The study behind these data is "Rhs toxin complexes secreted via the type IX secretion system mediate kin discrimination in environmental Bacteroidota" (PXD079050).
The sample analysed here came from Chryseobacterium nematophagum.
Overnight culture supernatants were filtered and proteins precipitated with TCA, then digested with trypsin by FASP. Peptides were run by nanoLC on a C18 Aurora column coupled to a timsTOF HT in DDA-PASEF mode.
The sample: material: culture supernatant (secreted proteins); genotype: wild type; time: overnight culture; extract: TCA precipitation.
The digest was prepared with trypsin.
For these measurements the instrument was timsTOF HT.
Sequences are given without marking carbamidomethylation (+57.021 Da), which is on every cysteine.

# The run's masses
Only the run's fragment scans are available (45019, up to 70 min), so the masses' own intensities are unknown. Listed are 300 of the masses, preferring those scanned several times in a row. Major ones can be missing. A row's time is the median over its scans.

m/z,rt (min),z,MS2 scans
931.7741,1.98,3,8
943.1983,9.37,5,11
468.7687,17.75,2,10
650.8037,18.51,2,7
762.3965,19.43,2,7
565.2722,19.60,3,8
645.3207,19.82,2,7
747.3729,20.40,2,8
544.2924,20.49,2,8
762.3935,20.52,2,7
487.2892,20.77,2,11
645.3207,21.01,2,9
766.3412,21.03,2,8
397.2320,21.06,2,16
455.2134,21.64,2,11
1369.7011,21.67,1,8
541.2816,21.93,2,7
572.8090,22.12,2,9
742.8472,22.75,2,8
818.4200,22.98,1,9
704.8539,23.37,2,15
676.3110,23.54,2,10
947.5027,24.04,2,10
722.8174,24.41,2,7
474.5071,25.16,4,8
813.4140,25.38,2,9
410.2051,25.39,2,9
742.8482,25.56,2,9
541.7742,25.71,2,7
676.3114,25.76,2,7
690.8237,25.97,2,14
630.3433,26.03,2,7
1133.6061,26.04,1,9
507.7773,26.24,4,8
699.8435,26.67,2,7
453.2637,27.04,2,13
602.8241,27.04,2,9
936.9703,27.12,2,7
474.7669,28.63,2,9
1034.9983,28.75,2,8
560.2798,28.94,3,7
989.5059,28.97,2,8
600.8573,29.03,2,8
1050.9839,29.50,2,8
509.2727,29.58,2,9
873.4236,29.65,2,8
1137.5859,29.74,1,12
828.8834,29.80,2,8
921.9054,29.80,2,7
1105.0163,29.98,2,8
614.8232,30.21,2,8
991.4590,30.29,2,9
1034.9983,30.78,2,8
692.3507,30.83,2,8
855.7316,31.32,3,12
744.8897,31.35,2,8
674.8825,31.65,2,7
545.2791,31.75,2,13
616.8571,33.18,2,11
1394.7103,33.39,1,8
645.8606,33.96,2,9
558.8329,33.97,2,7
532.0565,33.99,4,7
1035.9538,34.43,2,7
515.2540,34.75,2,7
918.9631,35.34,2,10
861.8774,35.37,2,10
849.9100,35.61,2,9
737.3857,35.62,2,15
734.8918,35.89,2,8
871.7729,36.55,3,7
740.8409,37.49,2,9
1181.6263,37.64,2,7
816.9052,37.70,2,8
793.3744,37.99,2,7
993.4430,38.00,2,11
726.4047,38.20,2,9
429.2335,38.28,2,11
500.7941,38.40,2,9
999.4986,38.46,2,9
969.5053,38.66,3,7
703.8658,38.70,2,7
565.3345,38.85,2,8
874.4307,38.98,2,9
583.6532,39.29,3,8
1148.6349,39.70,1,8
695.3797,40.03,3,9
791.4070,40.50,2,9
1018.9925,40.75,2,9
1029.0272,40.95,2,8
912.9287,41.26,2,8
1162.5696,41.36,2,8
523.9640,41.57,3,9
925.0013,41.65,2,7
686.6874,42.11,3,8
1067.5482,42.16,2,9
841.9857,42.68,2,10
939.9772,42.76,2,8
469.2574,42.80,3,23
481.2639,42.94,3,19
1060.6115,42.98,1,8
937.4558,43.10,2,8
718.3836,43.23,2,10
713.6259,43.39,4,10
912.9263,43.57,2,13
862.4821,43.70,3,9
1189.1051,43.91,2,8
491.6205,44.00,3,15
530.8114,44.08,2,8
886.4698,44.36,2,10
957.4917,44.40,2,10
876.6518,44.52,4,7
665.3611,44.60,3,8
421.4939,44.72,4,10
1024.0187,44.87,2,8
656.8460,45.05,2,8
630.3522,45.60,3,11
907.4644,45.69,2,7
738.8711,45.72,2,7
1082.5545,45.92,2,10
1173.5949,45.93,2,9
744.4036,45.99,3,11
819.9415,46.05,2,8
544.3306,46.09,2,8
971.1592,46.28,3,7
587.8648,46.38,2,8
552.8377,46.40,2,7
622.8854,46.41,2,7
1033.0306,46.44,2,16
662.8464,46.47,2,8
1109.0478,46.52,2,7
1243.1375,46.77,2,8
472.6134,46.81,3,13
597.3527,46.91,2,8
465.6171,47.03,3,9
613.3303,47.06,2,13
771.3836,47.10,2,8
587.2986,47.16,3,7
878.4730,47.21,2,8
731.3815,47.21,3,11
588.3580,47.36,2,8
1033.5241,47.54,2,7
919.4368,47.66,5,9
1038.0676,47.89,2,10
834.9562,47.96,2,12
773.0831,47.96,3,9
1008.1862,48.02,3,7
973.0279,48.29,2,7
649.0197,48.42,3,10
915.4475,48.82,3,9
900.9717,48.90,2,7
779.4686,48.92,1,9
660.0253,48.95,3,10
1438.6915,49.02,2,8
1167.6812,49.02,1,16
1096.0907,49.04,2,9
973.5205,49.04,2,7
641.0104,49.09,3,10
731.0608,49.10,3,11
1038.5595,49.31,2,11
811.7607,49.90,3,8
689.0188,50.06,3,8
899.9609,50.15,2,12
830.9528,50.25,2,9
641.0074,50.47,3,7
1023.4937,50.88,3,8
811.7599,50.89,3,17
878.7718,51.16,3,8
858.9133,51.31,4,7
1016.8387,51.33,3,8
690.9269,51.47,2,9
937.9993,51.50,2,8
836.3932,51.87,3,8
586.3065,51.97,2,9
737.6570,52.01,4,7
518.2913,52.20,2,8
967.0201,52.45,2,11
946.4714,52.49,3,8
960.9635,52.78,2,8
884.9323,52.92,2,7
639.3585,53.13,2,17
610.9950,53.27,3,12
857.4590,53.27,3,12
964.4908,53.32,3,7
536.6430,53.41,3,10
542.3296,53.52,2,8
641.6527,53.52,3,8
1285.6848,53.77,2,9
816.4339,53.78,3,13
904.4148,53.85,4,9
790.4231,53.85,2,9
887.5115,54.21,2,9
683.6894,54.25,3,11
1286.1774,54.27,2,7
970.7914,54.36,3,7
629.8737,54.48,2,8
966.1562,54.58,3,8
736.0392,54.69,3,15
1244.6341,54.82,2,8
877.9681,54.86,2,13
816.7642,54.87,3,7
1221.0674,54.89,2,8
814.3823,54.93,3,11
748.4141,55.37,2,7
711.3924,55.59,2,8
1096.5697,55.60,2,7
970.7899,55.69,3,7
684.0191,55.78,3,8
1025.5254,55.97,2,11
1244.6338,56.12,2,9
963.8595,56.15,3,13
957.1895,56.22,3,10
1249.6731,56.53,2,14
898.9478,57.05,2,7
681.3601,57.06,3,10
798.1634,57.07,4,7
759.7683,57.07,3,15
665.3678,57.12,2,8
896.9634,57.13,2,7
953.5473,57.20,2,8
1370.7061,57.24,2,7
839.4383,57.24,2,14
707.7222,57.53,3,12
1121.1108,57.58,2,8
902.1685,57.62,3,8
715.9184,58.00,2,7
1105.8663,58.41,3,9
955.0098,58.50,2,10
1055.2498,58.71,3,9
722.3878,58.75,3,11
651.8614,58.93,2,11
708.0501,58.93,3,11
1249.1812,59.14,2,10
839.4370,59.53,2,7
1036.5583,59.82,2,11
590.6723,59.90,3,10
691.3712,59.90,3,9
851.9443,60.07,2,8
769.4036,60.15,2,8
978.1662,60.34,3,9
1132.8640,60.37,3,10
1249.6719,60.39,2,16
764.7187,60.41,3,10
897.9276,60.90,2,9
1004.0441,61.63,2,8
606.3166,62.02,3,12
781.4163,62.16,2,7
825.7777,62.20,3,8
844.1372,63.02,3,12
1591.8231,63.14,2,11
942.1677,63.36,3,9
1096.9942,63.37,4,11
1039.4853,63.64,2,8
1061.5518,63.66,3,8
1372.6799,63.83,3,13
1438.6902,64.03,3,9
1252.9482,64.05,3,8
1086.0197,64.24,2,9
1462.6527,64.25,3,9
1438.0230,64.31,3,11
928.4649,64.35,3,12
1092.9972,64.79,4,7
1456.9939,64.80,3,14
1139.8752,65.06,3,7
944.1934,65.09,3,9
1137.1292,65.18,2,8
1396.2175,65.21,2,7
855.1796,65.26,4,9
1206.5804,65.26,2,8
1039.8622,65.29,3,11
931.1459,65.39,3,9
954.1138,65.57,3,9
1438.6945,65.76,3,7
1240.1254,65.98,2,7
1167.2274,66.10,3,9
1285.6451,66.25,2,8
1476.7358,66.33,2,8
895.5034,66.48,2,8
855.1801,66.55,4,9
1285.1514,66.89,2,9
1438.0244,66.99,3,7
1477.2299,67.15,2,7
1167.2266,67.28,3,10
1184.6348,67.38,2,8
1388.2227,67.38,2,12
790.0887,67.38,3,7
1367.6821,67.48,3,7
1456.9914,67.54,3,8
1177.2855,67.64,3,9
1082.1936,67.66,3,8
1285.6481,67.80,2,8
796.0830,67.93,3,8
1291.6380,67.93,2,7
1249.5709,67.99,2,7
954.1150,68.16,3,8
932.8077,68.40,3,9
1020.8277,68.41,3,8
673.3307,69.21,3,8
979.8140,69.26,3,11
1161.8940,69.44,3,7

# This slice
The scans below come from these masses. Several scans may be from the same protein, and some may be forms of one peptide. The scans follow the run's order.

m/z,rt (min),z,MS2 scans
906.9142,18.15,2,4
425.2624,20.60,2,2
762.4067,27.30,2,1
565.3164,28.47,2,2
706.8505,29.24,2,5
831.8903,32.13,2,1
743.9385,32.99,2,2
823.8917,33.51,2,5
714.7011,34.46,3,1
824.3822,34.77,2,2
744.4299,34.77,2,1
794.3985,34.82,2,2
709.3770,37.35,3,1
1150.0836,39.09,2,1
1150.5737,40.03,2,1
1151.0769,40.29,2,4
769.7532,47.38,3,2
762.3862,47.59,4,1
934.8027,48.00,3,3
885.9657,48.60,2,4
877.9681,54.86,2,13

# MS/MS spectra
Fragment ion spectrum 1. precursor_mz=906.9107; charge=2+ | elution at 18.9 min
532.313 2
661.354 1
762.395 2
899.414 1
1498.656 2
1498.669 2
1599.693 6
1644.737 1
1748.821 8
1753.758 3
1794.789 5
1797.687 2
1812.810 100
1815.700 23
Fragment matches: y4 532.313 | y5 661.354 | y6 762.395 | y12 1498.656 | y13 1599.693 | parent 1812.810
Putative peptide: NVTSNCM(ox)DITEKQEK (90%)

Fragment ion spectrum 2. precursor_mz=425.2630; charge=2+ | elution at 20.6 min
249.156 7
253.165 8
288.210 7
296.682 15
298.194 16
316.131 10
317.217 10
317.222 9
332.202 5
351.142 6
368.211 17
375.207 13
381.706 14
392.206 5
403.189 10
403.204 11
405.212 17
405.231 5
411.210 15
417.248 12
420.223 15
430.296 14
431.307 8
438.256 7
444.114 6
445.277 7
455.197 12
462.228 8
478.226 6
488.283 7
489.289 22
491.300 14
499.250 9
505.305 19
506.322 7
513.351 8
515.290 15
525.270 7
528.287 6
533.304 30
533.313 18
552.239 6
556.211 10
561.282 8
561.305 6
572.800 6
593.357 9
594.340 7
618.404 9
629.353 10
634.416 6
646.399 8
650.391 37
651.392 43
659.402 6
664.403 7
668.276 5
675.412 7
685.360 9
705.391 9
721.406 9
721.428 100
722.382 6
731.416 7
Fragment matches: y3 317.217 | y4 430.296 | y5 593.357 | y6 650.391 | y7 721.428 | b4 420.223 | b5 533.304 | b6 646.399 | b4-17 403.204 | b5-18 515.290 | b6-17 629.353 | internal AGYI 405.212
Putative peptide: KAGYIIGK (99%)

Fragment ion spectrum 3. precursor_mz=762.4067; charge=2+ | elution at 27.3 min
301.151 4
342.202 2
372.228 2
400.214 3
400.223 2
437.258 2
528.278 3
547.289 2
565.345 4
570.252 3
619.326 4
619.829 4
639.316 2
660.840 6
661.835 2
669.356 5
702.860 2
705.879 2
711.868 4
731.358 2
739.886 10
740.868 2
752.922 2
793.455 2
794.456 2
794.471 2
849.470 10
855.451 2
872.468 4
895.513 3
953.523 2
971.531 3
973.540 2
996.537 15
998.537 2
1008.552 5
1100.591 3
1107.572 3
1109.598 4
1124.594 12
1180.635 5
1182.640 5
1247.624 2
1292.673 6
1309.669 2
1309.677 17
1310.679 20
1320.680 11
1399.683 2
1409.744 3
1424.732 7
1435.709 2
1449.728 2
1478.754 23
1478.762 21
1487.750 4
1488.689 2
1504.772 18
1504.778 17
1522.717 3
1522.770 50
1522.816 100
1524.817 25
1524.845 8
Fragment matches: y8 849.470 | y9 996.537 | y10 1124.594 | y12^2 669.356 | y13 1424.732 | b3 301.151 | b4 400.223 | b5 528.278 | y10-17 1107.572 | y12-17 1320.680 | y12-17^2 660.840
Putative peptide: VSNVQFSSTELGKK (90%)

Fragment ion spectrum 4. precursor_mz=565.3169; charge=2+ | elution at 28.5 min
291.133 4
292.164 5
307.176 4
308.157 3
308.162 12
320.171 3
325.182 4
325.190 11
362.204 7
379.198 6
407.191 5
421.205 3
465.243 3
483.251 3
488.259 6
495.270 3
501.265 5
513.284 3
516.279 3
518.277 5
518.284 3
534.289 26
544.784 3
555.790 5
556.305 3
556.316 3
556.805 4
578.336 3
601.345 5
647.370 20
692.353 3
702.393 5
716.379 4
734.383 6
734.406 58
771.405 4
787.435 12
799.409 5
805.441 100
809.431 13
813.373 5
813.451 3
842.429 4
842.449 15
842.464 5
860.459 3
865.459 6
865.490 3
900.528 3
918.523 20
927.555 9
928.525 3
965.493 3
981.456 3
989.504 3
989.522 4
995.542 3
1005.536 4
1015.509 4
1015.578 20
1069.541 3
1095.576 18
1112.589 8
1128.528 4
Fragment matches: y3 362.204 | y5 534.289 | y6 647.370 | y7 734.406 | y8 805.441 | y9 918.523 | y10 1015.578 | b3 325.190 | b5 483.251 | y5-18 516.279 | y8-18 787.435 | b3-18 307.176 | b3-17 308.162 | b4-17 379.198 | b5-18 465.243 | b6-18 578.336 | parent-18^2 556.305 | parent-17^2 556.805
Putative peptide: NPIASITASQK (99%)

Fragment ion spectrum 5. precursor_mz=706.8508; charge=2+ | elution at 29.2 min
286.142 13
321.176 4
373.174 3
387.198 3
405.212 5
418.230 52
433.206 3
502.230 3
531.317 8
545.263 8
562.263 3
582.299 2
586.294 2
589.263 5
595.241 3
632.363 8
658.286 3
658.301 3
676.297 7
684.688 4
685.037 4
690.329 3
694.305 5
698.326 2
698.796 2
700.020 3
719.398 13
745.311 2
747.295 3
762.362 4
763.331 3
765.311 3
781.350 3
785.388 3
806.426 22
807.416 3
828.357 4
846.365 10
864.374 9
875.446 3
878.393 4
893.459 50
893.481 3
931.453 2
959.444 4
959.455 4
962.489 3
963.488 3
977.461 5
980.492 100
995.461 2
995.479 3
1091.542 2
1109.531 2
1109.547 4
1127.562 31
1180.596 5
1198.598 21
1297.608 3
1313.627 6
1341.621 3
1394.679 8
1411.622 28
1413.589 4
Fragment matches: y3 321.176 | y4 418.230 | y5 531.317 | y6 632.363 | y7 719.398 | y8 806.426 | y9 893.459 | y10 980.492 | y11 1127.562 | y12 1198.598 | y13 1313.627 | b3 286.142 | b4 433.206 | b7 694.305 | b10 995.461 | y9-18 875.446 | y10-18 962.489 | y11-18 1109.547 | y12-18 1180.596 | b5-18 502.230 | b6-18 589.263 | b7-18 676.297 | b8-18 763.331 | b9-18 864.374 | b10-18 977.461 | a4 405.212 | y10-18 13C 963.488
Putative peptide: VDAFSSSSTIPSSK (99%)

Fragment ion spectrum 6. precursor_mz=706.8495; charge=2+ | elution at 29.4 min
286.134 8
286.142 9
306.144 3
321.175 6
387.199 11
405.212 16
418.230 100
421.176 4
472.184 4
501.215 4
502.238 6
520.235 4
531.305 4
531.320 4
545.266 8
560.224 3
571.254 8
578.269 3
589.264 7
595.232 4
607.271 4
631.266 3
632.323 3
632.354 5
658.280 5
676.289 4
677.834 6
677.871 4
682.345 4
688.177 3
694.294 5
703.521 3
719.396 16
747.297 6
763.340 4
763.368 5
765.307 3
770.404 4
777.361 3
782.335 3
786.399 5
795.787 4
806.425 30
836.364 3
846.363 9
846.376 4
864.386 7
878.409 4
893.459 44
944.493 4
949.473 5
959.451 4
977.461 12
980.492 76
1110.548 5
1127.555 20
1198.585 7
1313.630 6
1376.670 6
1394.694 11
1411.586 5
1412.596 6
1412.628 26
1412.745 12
Same precursor as scan 5 and at about the same time. Shared peaks include that scan's y6, y7, y8, y9, y10, y11, y12 and y13.
Fragment matches: y3 321.175 | y4 418.230 | y5 531.320 | y6 632.354 | y7 719.396 | y8 806.425 | y9 893.459 | y10 980.492 | y11 1127.555 | y12 1198.585 | y13 1313.630 | b3 286.142 | b5 520.235 | b6 607.271 | b7 694.294 | y11-17 1110.548 | b5-18 502.238 | b6-18 589.264 | b7-18 676.289 | b8-18 763.340 | b9-18 864.386 | b10-18 977.461 | internal AFS 306.144
Putative peptide: VDAFSSSSTIPSSK (99%)

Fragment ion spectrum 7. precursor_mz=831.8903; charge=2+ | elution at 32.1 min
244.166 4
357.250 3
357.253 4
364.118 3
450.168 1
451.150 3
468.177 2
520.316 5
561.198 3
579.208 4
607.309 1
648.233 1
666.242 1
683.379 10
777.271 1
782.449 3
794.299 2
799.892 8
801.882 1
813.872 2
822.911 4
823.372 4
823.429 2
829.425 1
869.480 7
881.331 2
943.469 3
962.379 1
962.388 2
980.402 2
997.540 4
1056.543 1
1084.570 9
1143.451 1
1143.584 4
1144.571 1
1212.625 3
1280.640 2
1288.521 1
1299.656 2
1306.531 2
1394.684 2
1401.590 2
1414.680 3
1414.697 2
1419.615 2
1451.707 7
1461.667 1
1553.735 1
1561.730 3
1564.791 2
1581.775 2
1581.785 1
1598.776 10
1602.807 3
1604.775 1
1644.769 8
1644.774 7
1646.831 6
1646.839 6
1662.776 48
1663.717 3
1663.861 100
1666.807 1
Fragment matches: y2 244.166 | y3 357.250 | y4 520.316 | y5 683.379 | y6 782.449 | y7 869.480 | y8 997.540 | y9 1084.570 | y10 1212.625 | y11 1299.656 | y12 1414.680 | y13 1561.730 | b3 364.118 | b4 451.150 | b5 579.208 | b6 666.242 | b7 794.299 | b8 881.331 | b9 980.402 | b11 1306.531 | b12 1419.615 | b5-18 561.198 | b6-18 648.233 | b7-17 777.271 | b9-18 962.388 | b11-18 1288.521 | b12-18 1401.590 | parent-64^2 799.892 | parent-17^2 823.372 | parent 1662.776
Putative peptide: TM(ox)DSQSQSVYYLPK (99%)
Looks chimeric with: VIGNHSINYLGGYTR [z=2] - y7 829.425 | y8 943.469 | y9 1056.543 | y10 1143.584 | y11 1280.640 | y12 1394.684 | y13 1451.707 | y14 1564.791

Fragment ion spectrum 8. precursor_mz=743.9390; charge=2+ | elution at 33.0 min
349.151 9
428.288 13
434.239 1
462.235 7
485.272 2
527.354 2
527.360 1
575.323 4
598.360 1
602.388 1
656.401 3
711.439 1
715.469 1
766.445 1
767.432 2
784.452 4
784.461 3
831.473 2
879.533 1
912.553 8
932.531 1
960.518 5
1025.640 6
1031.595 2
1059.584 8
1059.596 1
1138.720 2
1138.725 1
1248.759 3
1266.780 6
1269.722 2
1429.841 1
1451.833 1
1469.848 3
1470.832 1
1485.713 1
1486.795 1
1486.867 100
Fragment matches: y4 428.288 | y5 527.354 | y6 656.401 | y7 784.452 | y8 912.553 | y9 1025.640 | y10 1138.720 | y11 1266.780 | y12 1429.841 | b3 349.151 | b4 462.235 | b5 575.323 | b7 831.473 | b8 960.518 | b9 1059.584 | b11 1269.722 | y7-18 766.445 | y7-17 767.432 | y11-18 1248.759 | a4 434.239 | a9 1031.595 | parent 1486.867 | internal KQEV 485.272
Putative peptide: GYQIIKQEVPLAK (99%)

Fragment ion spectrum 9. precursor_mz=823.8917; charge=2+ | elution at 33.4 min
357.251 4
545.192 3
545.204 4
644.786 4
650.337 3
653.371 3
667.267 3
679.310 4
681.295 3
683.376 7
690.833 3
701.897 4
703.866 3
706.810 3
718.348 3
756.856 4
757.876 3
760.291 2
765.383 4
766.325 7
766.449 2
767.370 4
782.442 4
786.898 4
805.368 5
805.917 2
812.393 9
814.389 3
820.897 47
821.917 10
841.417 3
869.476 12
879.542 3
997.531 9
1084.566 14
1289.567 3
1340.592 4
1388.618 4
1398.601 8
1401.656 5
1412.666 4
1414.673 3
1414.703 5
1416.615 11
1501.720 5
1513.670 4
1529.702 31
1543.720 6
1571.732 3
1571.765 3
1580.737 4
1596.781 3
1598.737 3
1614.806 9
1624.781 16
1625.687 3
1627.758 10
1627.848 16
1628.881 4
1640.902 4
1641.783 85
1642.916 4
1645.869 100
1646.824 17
Compared with scan 7, this peptide measures about 16.00 Da lighter. Recurring here: that scan's y3, y5, y6, y7, y8, y9 and y12.
Fragment matches: y3 357.251 | y5 683.376 | y6 782.442 | y7 869.476 | y8 997.531 | y9 1084.566 | y11^2 650.337 | y12 1414.673 | b5-18 545.204 | b7-18 760.291
Putative peptide: TMDSQSQSVYYLPK (90%)

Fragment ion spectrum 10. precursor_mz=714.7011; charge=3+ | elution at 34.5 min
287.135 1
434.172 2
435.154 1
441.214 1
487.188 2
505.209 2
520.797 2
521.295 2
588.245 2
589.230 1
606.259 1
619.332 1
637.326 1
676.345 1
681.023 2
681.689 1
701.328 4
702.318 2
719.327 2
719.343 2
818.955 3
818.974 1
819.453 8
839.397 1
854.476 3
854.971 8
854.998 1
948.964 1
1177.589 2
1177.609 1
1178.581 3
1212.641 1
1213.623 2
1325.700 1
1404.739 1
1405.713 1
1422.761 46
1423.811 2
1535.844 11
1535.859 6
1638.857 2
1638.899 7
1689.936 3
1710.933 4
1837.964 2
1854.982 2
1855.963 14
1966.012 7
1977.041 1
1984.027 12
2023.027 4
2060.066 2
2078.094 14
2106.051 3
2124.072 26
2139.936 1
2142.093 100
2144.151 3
Fragment matches: y9^2 521.295 | y11 1213.623 | y15^2 819.453 | y16^2 854.971 | y17 1855.963 | y18 1984.027 | y19^3 681.023 | b3 287.135 | b4 434.172 | b5 505.209 | b6 606.259 | b7 719.343 | b18^2 948.964 | y17-18 1837.964 | y18-18 1966.012 | y19-64 1977.041 | y19-18 2023.027 | b5-64 441.214 | b6-18 588.245 | b6-17 589.230 | b7-18 701.328 | b7-17 702.318 | parent 2142.093
Putative peptide: TGQM(ox)ATIPIGDEGRNPIEVK (90%)

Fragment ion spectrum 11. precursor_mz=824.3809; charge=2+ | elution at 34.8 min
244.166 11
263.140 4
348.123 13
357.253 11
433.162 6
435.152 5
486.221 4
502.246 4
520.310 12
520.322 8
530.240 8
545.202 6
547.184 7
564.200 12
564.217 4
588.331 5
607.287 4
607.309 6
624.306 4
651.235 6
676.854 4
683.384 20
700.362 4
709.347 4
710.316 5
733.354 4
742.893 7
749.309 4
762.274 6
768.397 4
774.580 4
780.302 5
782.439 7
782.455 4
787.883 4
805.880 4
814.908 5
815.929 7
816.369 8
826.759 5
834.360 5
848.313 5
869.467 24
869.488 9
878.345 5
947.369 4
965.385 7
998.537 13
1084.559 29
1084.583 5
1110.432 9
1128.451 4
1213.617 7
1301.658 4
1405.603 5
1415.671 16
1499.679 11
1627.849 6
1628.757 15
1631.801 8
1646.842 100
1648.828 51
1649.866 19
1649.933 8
Against scan 9, this peptide measures about 0.98 Da heavier. Recurring here: that scan's y3, y5, y6, y7 and y9. Shifted by that mass: scan 9's y12 to 1415.671.
Fragment matches: y2 244.166 | y3 357.253 | y4 520.310 | y5 683.384 | y6 782.439 | y7 869.467 | y9 1084.559 | y10 1213.617 | y10^2 607.309 | y12 1415.671 | b3 348.123 | b4 435.152 | b5 564.200 | b6 651.235 | b9 965.385 | b10 1128.451 | b7-17 762.274 | b8-18 848.313 | b9-18 947.369 | b10-18 1110.432
Putative peptide: TMDSQ(deam)SQSVYYLPK (90%) or TMDSQSQ(deam)SVYYLPK (10%)

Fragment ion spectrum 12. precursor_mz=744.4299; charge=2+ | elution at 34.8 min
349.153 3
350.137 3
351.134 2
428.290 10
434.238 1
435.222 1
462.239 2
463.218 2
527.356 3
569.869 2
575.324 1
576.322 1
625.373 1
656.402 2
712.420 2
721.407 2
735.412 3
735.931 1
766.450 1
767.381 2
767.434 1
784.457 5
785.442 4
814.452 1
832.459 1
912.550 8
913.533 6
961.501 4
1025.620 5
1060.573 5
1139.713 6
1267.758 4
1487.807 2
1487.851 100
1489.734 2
Against scan 8, the neutral mass is about 0.98 Da heavier. Recurring here: scan 8's b3, b4, b5, y4, y5 and y6. Moved by the same mass: that scan's b7 to 832.459, b8 to 961.501, b9 to 1060.573, y7 to 785.442, y8 to 913.533.
Fragment matches: y4 428.290 | y5 527.356 | y6 656.402 | y7 785.442 | y8 913.533 | y10 1139.713 | y11 1267.758 | b3 349.153 | b4 462.239 | b5 575.324 | b7 832.459 | b8 961.501 | b9 1060.573 | y7-18 767.434 | y11-18^2 625.373 | b7-18 814.452 | parent-18^2 735.412 | parent-17^2 735.931 | parent 1487.851
Putative peptide: GYQIIKQ(deam)EVPLAK (85%) or GYQ(deam)IIKQEVPLAK (10%)

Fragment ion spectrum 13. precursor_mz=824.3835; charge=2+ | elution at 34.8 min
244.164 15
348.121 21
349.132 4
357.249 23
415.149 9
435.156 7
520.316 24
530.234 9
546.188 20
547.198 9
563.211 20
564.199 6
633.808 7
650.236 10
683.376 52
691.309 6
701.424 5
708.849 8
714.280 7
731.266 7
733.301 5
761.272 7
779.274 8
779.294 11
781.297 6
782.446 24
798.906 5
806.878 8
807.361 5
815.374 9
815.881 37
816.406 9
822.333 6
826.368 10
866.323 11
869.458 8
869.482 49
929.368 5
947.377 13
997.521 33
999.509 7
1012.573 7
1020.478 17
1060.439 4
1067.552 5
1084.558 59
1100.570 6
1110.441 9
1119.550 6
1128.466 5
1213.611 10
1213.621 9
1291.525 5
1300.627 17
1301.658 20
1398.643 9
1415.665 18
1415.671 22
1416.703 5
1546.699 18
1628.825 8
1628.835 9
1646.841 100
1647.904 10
Same precursor as scan 11 and at about the same time. Recurring here: scan 11's y3, y4, y5, y6, y7, y9, y10 and y12.
Fragment matches: y2 244.164 | y3 357.249 | y4 520.316 | y5 683.376 | y6 782.446 | y7 869.482 | y8 997.521 | y9 1084.558 | y10 1213.611 | y11 1300.627 | y12 1415.671 | y13 1546.699 | b3 348.121 | b4 435.156 | b5 564.199 | b7 779.294 | b8 866.323 | b10 1128.466 | b11 1291.525 | y9-17 1067.552 | y12-17 1398.643 | b5-18 546.188 | b7-18 761.272 | b9-18 947.377 | b10-18 1110.441 | parent-18^2 815.374 | parent-17^2 815.881
Putative peptide: TMDSQ(deam)SQSVYYLPK (99%)

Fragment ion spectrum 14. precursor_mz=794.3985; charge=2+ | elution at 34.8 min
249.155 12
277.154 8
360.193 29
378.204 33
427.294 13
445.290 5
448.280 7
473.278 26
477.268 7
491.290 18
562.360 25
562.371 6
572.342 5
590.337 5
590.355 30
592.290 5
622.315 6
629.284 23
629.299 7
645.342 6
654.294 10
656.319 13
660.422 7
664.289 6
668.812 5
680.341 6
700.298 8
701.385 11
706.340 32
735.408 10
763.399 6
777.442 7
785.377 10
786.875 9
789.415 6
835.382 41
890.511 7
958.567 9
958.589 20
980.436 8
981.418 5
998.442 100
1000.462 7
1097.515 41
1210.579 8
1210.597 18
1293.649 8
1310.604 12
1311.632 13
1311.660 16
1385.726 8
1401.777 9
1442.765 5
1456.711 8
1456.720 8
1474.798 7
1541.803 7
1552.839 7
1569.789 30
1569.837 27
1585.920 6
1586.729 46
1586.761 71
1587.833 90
Fragment matches: y7 706.340 | y8 835.382 | y9 998.442 | y10 1097.515 | y11 1210.597 | y12 1311.632 | y12^2 656.319 | b2 277.154 | b3 378.204 | b4 491.290 | b5 590.355 | y9-18 980.436 | y9-17 981.418 | y12-18 1293.649 | y13-18 1456.711 | b3-18 360.193 | b4-18 473.278 | b5-18 572.342 | b6-18 735.408 | a2 249.155 | a5 562.360 | internal YTLV 477.268
Putative peptide: LYTLVYESNESAAK (90%)

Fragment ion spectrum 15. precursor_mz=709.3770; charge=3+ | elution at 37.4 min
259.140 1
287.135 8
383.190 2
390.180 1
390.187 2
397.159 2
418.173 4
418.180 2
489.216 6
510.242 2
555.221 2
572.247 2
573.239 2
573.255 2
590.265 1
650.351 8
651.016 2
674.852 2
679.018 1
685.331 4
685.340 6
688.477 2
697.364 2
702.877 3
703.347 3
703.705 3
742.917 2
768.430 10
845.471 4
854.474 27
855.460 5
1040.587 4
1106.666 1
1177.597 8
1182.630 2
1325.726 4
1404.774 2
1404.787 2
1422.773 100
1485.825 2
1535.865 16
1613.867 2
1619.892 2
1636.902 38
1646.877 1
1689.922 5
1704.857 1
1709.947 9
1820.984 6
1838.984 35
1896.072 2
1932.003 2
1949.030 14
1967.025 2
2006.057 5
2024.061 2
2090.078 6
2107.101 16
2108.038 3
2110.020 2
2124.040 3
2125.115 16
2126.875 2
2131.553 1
Fragment matches: y9 1040.587 | y12 1325.726 | y13 1422.773 | y14 1535.865 | y14^2 768.430 | y15 1636.902 | y16^2 854.474 | y17 1838.984 | y18 1967.025 | y19 2024.061 | b3 287.135 | b4 418.173 | b5 489.216 | b6 590.265 | b7 703.347 | y13-18 1404.774 | y13-18^2 702.877 | y15-17 1619.892 | y16-18 1689.922 | y16-18^2 845.471 | y17-18 1820.984 | y18-18 1949.030 | y19-18 2006.057 | b6-18 572.247 | b6-17 573.239 | b7-18 685.331 | a3 259.140 | a4 390.180 | parent 2125.115 | b6-18 13C 573.255
Putative peptide: TGQMATIPIGDQGRNPIEVK selected as M+1 (90%)

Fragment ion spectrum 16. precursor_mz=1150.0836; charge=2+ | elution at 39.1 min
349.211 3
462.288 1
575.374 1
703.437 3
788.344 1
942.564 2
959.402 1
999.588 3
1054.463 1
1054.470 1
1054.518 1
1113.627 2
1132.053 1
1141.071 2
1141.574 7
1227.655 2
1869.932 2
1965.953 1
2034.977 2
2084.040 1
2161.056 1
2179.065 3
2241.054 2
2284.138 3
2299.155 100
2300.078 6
Fragment matches: y3 349.211 | y4 462.288 | y5 575.374 | y6 703.437 | y9 942.564 | y10 999.588 | y11 1113.627 | y12 1227.655 | y18 1869.932 | y20 2084.040 | b7 788.344 | b9 959.402 | y19-17 1965.953 | b10-18 1054.470 | b20-17 2034.977 | parent-18^2 1141.071 | parent-17^2 1141.574 | parent 2299.155
Putative peptide: TNTINDENGINNGPAAQLITTK (99%)

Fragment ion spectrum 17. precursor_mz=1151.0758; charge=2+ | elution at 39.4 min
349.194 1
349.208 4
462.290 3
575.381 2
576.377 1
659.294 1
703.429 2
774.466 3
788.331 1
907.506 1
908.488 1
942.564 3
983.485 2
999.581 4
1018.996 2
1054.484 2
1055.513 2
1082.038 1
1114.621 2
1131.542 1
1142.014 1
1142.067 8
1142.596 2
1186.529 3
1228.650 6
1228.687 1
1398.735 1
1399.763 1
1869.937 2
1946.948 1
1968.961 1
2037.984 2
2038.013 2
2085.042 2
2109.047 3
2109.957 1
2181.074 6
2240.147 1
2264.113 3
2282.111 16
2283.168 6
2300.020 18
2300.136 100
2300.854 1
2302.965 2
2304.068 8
Fragment matches: y3 349.208 | y4 462.290 | y5 575.381 | y6 703.429 | y7 774.466 | y9 942.564 | y10 999.581 | y11 1114.621 | y12 1228.650 | y14 1398.735 | y20 2085.042 | b6 659.294 | b7 788.331 | b11 1186.529 | y19-18^2 983.485 | y21-18 2181.074 | b10-18 1054.484 | parent-17^2 1142.067 | parent 2300.136
Putative peptide: TNTINDENGINN(deam)GPAAQLITTK selected as M+1 (90%)

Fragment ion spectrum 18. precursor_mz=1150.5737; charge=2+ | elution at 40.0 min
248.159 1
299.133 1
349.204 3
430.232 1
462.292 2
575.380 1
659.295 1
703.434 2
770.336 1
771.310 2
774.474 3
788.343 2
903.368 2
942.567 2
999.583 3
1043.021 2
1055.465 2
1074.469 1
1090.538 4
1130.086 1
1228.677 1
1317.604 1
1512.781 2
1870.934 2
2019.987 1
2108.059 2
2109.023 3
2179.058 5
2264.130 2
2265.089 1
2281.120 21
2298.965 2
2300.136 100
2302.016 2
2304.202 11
Relative to scan 16, the neutral mass is about 0.98 Da heavier. The peaks in common include that scan's b7, y3, y4, y5, y6, y9 and y10. Shifted by that mass: that scan's y18 to 1870.934.
Fragment matches: y2 248.159 | y3 349.204 | y4 462.292 | y5 575.380 | y6 703.434 | y7 774.474 | y9 942.567 | y10 999.583 | y15 1512.781 | y18 1870.934 | y20^2 1043.021 | b4 430.232 | b6 659.295 | b7 788.343 | b8 903.368 | b3-18 299.133 | b7-18 770.336 | b7-17 771.310 | b10-18 1055.465 | parent 2300.136
Putative peptide: TNTINDEN(deam)GINNGPAAQLITTK (95%)

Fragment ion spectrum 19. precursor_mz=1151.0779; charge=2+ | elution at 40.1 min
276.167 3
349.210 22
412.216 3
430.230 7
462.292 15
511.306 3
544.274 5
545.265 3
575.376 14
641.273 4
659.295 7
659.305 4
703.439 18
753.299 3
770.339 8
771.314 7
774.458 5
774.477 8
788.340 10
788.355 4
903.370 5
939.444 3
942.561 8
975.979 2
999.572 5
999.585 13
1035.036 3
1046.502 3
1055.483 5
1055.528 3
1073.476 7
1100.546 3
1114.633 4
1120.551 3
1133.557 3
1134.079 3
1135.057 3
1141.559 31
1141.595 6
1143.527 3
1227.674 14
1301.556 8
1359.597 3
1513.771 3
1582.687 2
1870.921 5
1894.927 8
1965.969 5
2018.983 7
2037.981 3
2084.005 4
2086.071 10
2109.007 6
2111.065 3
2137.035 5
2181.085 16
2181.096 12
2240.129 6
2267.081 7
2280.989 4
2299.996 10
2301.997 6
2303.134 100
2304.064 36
Fragment matches: y3 349.210 | y4 462.292 | y5 575.376 | y6 703.439 | y7 774.477 | y9 942.561 | y10 999.585 | y12 1227.674 | y18 1870.921 | b4 430.230 | b5 544.274 | b6 659.295 | b7 788.340 | b8 903.370 | b10 1073.476 | b12 1301.556 | y19-18 1965.969 | y21-18 2181.085 | b4-18 412.216 | b7-18 770.339 | b7-17 771.314 | b21-17 2137.035 | parent-18^2 1141.559
Putative peptide: TNTINDEN(deam)GINNGPAAQLITTK selected as M+1 (90%)

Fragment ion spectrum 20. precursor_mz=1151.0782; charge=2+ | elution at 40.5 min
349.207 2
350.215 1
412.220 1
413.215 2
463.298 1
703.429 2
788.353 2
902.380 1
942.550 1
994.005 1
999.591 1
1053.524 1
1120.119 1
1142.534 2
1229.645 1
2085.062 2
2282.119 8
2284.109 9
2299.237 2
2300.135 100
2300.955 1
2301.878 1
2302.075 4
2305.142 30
Fragment matches: y3 349.207 | y6 703.429 | y9 942.550 | y10 999.591 | y20 2085.062 | b7 788.353 | b8 902.380 | b4-18 412.220 | parent 2300.135
Putative peptide: TNTINDENGINN(deam)GPAAQLITTK selected as M+1 (70%) or TNTINDENGIN(deam)NGPAAQLITTK selected as M+1 (10%) or TNTINDENGIN(deam)N(deam)GPAAQLITTK (5%)

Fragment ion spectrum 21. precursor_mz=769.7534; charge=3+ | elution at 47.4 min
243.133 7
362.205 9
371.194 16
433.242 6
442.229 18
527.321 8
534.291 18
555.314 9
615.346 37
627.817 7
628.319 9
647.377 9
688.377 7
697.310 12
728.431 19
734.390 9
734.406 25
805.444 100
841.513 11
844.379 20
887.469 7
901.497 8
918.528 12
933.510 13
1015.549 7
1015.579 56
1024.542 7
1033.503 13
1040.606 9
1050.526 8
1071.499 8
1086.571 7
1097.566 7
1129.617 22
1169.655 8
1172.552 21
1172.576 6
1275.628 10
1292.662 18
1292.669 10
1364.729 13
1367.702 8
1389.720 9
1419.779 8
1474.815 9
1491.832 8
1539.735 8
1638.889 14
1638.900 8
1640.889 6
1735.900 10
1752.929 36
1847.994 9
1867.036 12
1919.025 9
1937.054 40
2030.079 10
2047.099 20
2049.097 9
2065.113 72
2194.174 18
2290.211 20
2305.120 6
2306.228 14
Relative to scan 4, this peptide measures about 1177.62 Da heavier. Recurring here: that scan's y3, y5, y6, y7, y8, y9 and y10.
Fragment matches: y3 362.205 | y4 433.242 | y5 534.291 | y6 647.377 | y7 734.406 | y8 805.444 | y9 918.528 | y10 1015.579 | y11 1129.617 | y14 1491.832 | y15 1638.889 | y16 1752.929 | y17^2 933.510 | y18 1937.054 | y19 2065.113 | y20 2194.174 | b2 243.133 | b3 371.194 | b4 442.229 | b5 555.314 | b8 887.469 | b9 1050.526 | b11 1292.662 | b12 1389.720 | y9-17 901.497 | y16-17 1735.900 | y17-18 1847.994 | y18-18 1919.025 | y19-18 2047.099 | y19-17^2 1024.542 | b9-17 1033.503 | b11-17 1275.628 | a5 527.321
Putative peptide: LEQALNFAYKNPIASITASQK (99%)

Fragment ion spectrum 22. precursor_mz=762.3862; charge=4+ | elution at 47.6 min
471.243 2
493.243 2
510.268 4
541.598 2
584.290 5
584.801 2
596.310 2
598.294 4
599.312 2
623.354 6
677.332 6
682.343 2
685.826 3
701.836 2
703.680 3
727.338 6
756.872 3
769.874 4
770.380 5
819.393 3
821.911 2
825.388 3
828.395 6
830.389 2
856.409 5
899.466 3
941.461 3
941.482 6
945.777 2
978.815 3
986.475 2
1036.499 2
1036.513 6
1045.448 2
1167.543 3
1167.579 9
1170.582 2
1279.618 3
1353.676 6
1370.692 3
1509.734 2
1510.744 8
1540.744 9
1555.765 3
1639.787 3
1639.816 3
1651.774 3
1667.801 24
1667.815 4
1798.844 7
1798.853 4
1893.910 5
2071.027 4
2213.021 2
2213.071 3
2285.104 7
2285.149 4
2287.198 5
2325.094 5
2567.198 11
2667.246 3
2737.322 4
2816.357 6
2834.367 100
Fragment matches: y4 598.294 | y5 727.338 | y6 828.395 | y7 941.482 | y7^2 471.243 | y9 1167.579 | y9^2 584.290 | y14 1798.844 | y18 2325.094 | y20 2567.198 | y20^3 856.409 | y22 2737.322 | y23 2834.367 | y23-18 2816.357 | internal PAVNQ 510.268 | internal PAVNQI 623.354
Putative peptide: IVPAVNQIEFHPGYWQPELTEYCKK (90%)

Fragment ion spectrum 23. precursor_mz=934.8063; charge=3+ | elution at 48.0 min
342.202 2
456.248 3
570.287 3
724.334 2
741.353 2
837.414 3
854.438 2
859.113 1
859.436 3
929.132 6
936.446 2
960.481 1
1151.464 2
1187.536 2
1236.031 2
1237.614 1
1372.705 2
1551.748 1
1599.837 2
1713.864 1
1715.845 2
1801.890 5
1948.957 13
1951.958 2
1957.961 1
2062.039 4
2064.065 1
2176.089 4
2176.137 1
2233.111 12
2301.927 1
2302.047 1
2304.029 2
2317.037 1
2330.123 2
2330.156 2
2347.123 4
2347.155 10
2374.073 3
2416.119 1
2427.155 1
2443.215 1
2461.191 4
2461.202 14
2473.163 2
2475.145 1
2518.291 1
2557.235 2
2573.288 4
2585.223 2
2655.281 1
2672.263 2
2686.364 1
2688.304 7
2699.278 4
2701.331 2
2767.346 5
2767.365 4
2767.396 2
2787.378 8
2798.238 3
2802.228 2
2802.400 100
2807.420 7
Fragment matches: y7 960.481 | y10 1372.705 | y12 1599.837 | y14 1801.890 | y15 1948.957 | y16 2062.039 | y17 2176.089 | y18 2233.111 | y19 2347.155 | y20 2461.191 | b3 342.202 | b4 456.248 | b5 570.287 | b7 741.353 | b8 854.438 | b20 2330.156 | y19-17 2330.123 | y21-17 2557.235 | y22-17 2672.263 | b8-17 837.414 | parent-17^3 929.132 | parent 2802.400
Putative peptide: IDLNNGNIFSDNIHFKPNYIYYK (99%)

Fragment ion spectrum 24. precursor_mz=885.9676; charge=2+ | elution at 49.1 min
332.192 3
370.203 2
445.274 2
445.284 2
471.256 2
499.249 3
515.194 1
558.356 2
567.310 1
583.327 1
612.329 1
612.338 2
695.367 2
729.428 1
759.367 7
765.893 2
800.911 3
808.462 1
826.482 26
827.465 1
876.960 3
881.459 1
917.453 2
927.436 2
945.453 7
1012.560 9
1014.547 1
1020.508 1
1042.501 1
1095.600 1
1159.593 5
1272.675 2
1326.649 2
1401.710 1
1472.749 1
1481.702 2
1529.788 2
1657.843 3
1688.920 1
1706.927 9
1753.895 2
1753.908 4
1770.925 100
Fragment matches: y3 332.192 | y4 445.274 | y5 558.356 | y7 729.428 | y8 826.482 | y9 1012.560 | y10 1159.593 | y11 1272.675 | y12 1401.710 | y13 1472.749 | y14 1529.788 | y15^2 800.911 | y16 1657.843 | b5 370.203 | b6 499.249 | b7 612.338 | b8 759.367 | b9 945.453 | b10 1042.501 | b13 1326.649 | y10-64 1095.600 | b8-64 695.367 | b9-18 927.436 | a6 471.256 | a9 917.453 | parent-18^2 876.960 | parent 1770.925
Putative peptide: LGAGAELM(ox)WPGNIIQGK (99%)

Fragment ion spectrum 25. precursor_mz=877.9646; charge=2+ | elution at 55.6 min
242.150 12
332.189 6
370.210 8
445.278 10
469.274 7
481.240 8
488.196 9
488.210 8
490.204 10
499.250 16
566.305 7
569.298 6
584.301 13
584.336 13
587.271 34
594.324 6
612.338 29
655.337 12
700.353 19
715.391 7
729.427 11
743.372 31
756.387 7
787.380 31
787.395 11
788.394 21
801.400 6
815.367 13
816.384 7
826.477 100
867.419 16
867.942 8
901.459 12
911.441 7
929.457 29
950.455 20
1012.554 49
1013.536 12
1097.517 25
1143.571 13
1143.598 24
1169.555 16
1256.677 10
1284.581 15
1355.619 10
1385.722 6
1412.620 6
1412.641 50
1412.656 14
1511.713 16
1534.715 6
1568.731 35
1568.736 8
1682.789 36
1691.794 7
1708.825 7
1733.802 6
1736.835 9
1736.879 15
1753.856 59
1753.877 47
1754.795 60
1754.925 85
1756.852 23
Against scan 24, the neutral mass is about 16.01 Da lighter. Recurring here: that scan's b5, b6, b7, y3, y4, y7, y8 and y9. Shifted by that mass: scan 24's b8 to 743.372, b9 to 929.457, y10 to 1143.598, y11 to 1256.677, y12 to 1385.722.
Fragment matches: y3 332.189 | y4 445.278 | y7 729.427 | y8 826.477 | y9 1012.554 | y10 1143.598 | y11 1256.677 | y12 1385.722 | b3 242.150 | b5 370.210 | b6 499.250 | b7 612.338 | b8 743.372 | b9 929.457 | b6-18 481.240 | b7-18 594.324 | b9-18 911.441 | a7 584.336 | a9 901.459 | parent 1754.925 | internal NIIQ 469.274
Putative peptide: LGAGAELMWPGNIIQGK (99%)

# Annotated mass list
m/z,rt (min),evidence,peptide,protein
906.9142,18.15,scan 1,NVTSNCM(ox)DITEKQEK,Thiol-activated cytolysin (A0A3M7LHV7)
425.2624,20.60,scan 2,KAGYIIGK,Uncharacterized protein (A0A3M7L9M0)
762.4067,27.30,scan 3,VSNVQFSSTELGKK,DUF5689 domain-containing protein (A0A3M7LE35)
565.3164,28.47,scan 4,NPIASITASQK,Thiol-activated cytolysin (A0A3M7LHV7)
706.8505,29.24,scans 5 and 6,VDAFSSSSTIPSSK,Thiol-activated cytolysin (A0A3M7LHV7)
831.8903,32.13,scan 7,TM(ox)DSQSQSVYYLPK,Thiol-activated cytolysin (A0A3M7LHV7)
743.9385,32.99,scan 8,GYQIIKQEVPLAK,Uncharacterized protein (A0A3M7L9M0)
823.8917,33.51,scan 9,TMDSQSQSVYYLPK,Thiol-activated cytolysin (A0A3M7LHV7)
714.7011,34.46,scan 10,TGQM(ox)ATIPIGDEGRNPIEVK,Thiol-activated cytolysin (A0A3M7LHV7)
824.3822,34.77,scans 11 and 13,TMDSQ(deam)SQSVYYLPK,Thiol-activated cytolysin (A0A3M7LHV7)
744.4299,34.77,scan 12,GYQIIKQ(deam)EVPLAK (site uncertain),Uncharacterized protein (A0A3M7L9M0)
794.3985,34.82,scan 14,LYTLVYESNESAAK,Thiol-activated cytolysin (A0A3M7LHV7)
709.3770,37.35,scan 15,TGQMATIPIGDQGRNPIEVK selected as M+1,Streptolysin O (A0A3M7LGB3)
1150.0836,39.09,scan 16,TNTINDENGINNGPAAQLITTK,Thiol-activated cytolysin (A0A3M7LHV7)
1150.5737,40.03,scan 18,TNTINDEN(deam)GINNGPAAQLITTK,Thiol-activated cytolysin (A0A3M7LHV7)
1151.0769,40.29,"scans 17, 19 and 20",TNTINDEN(deam)GINNGPAAQLITTK selected as M+1,Thiol-activated cytolysin (A0A3M7LHV7)
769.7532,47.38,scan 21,LEQALNFAYKNPIASITASQK,Thiol-activated cytolysin (A0A3M7LHV7)
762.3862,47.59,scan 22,IVPAVNQIEFHPGYWQPELTEYCKK,Aldo/keto reductase (A0A3M7LCY4)
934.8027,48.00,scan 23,IDLNNGNIFSDNIHFKPNYIYYK,Thiol-activated cytolysin (A0A3M7LHV7)
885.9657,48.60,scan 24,LGAGAELM(ox)WPGNIIQGK,Thiol-activated cytolysin (A0A3M7LHV7)
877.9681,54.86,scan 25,LGAGAELMWPGNIIQGK,Thiol-activated cytolysin (A0A3M7LHV7)

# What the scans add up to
- Scans 1, 4, 5, 6, 7, 9, 10, 11, 13, 14, 16, 17, 18, 19, 20, 21, 23, 24 and 25: 10 peptides of Thiol-activated cytolysin (D1632_04095, A0A3M7LHV7). These scans cover residues 63-77, 85-101, 105-138, 270-304, 411-424, 449-471 and 493-514 of its 528 residues.
- Scans 2, 8 and 12: 2 peptides of Uncharacterized protein (D1632_17825, A0A3M7L9M0). These scans cover residues 83-95 and 156-163 of its 168 residues.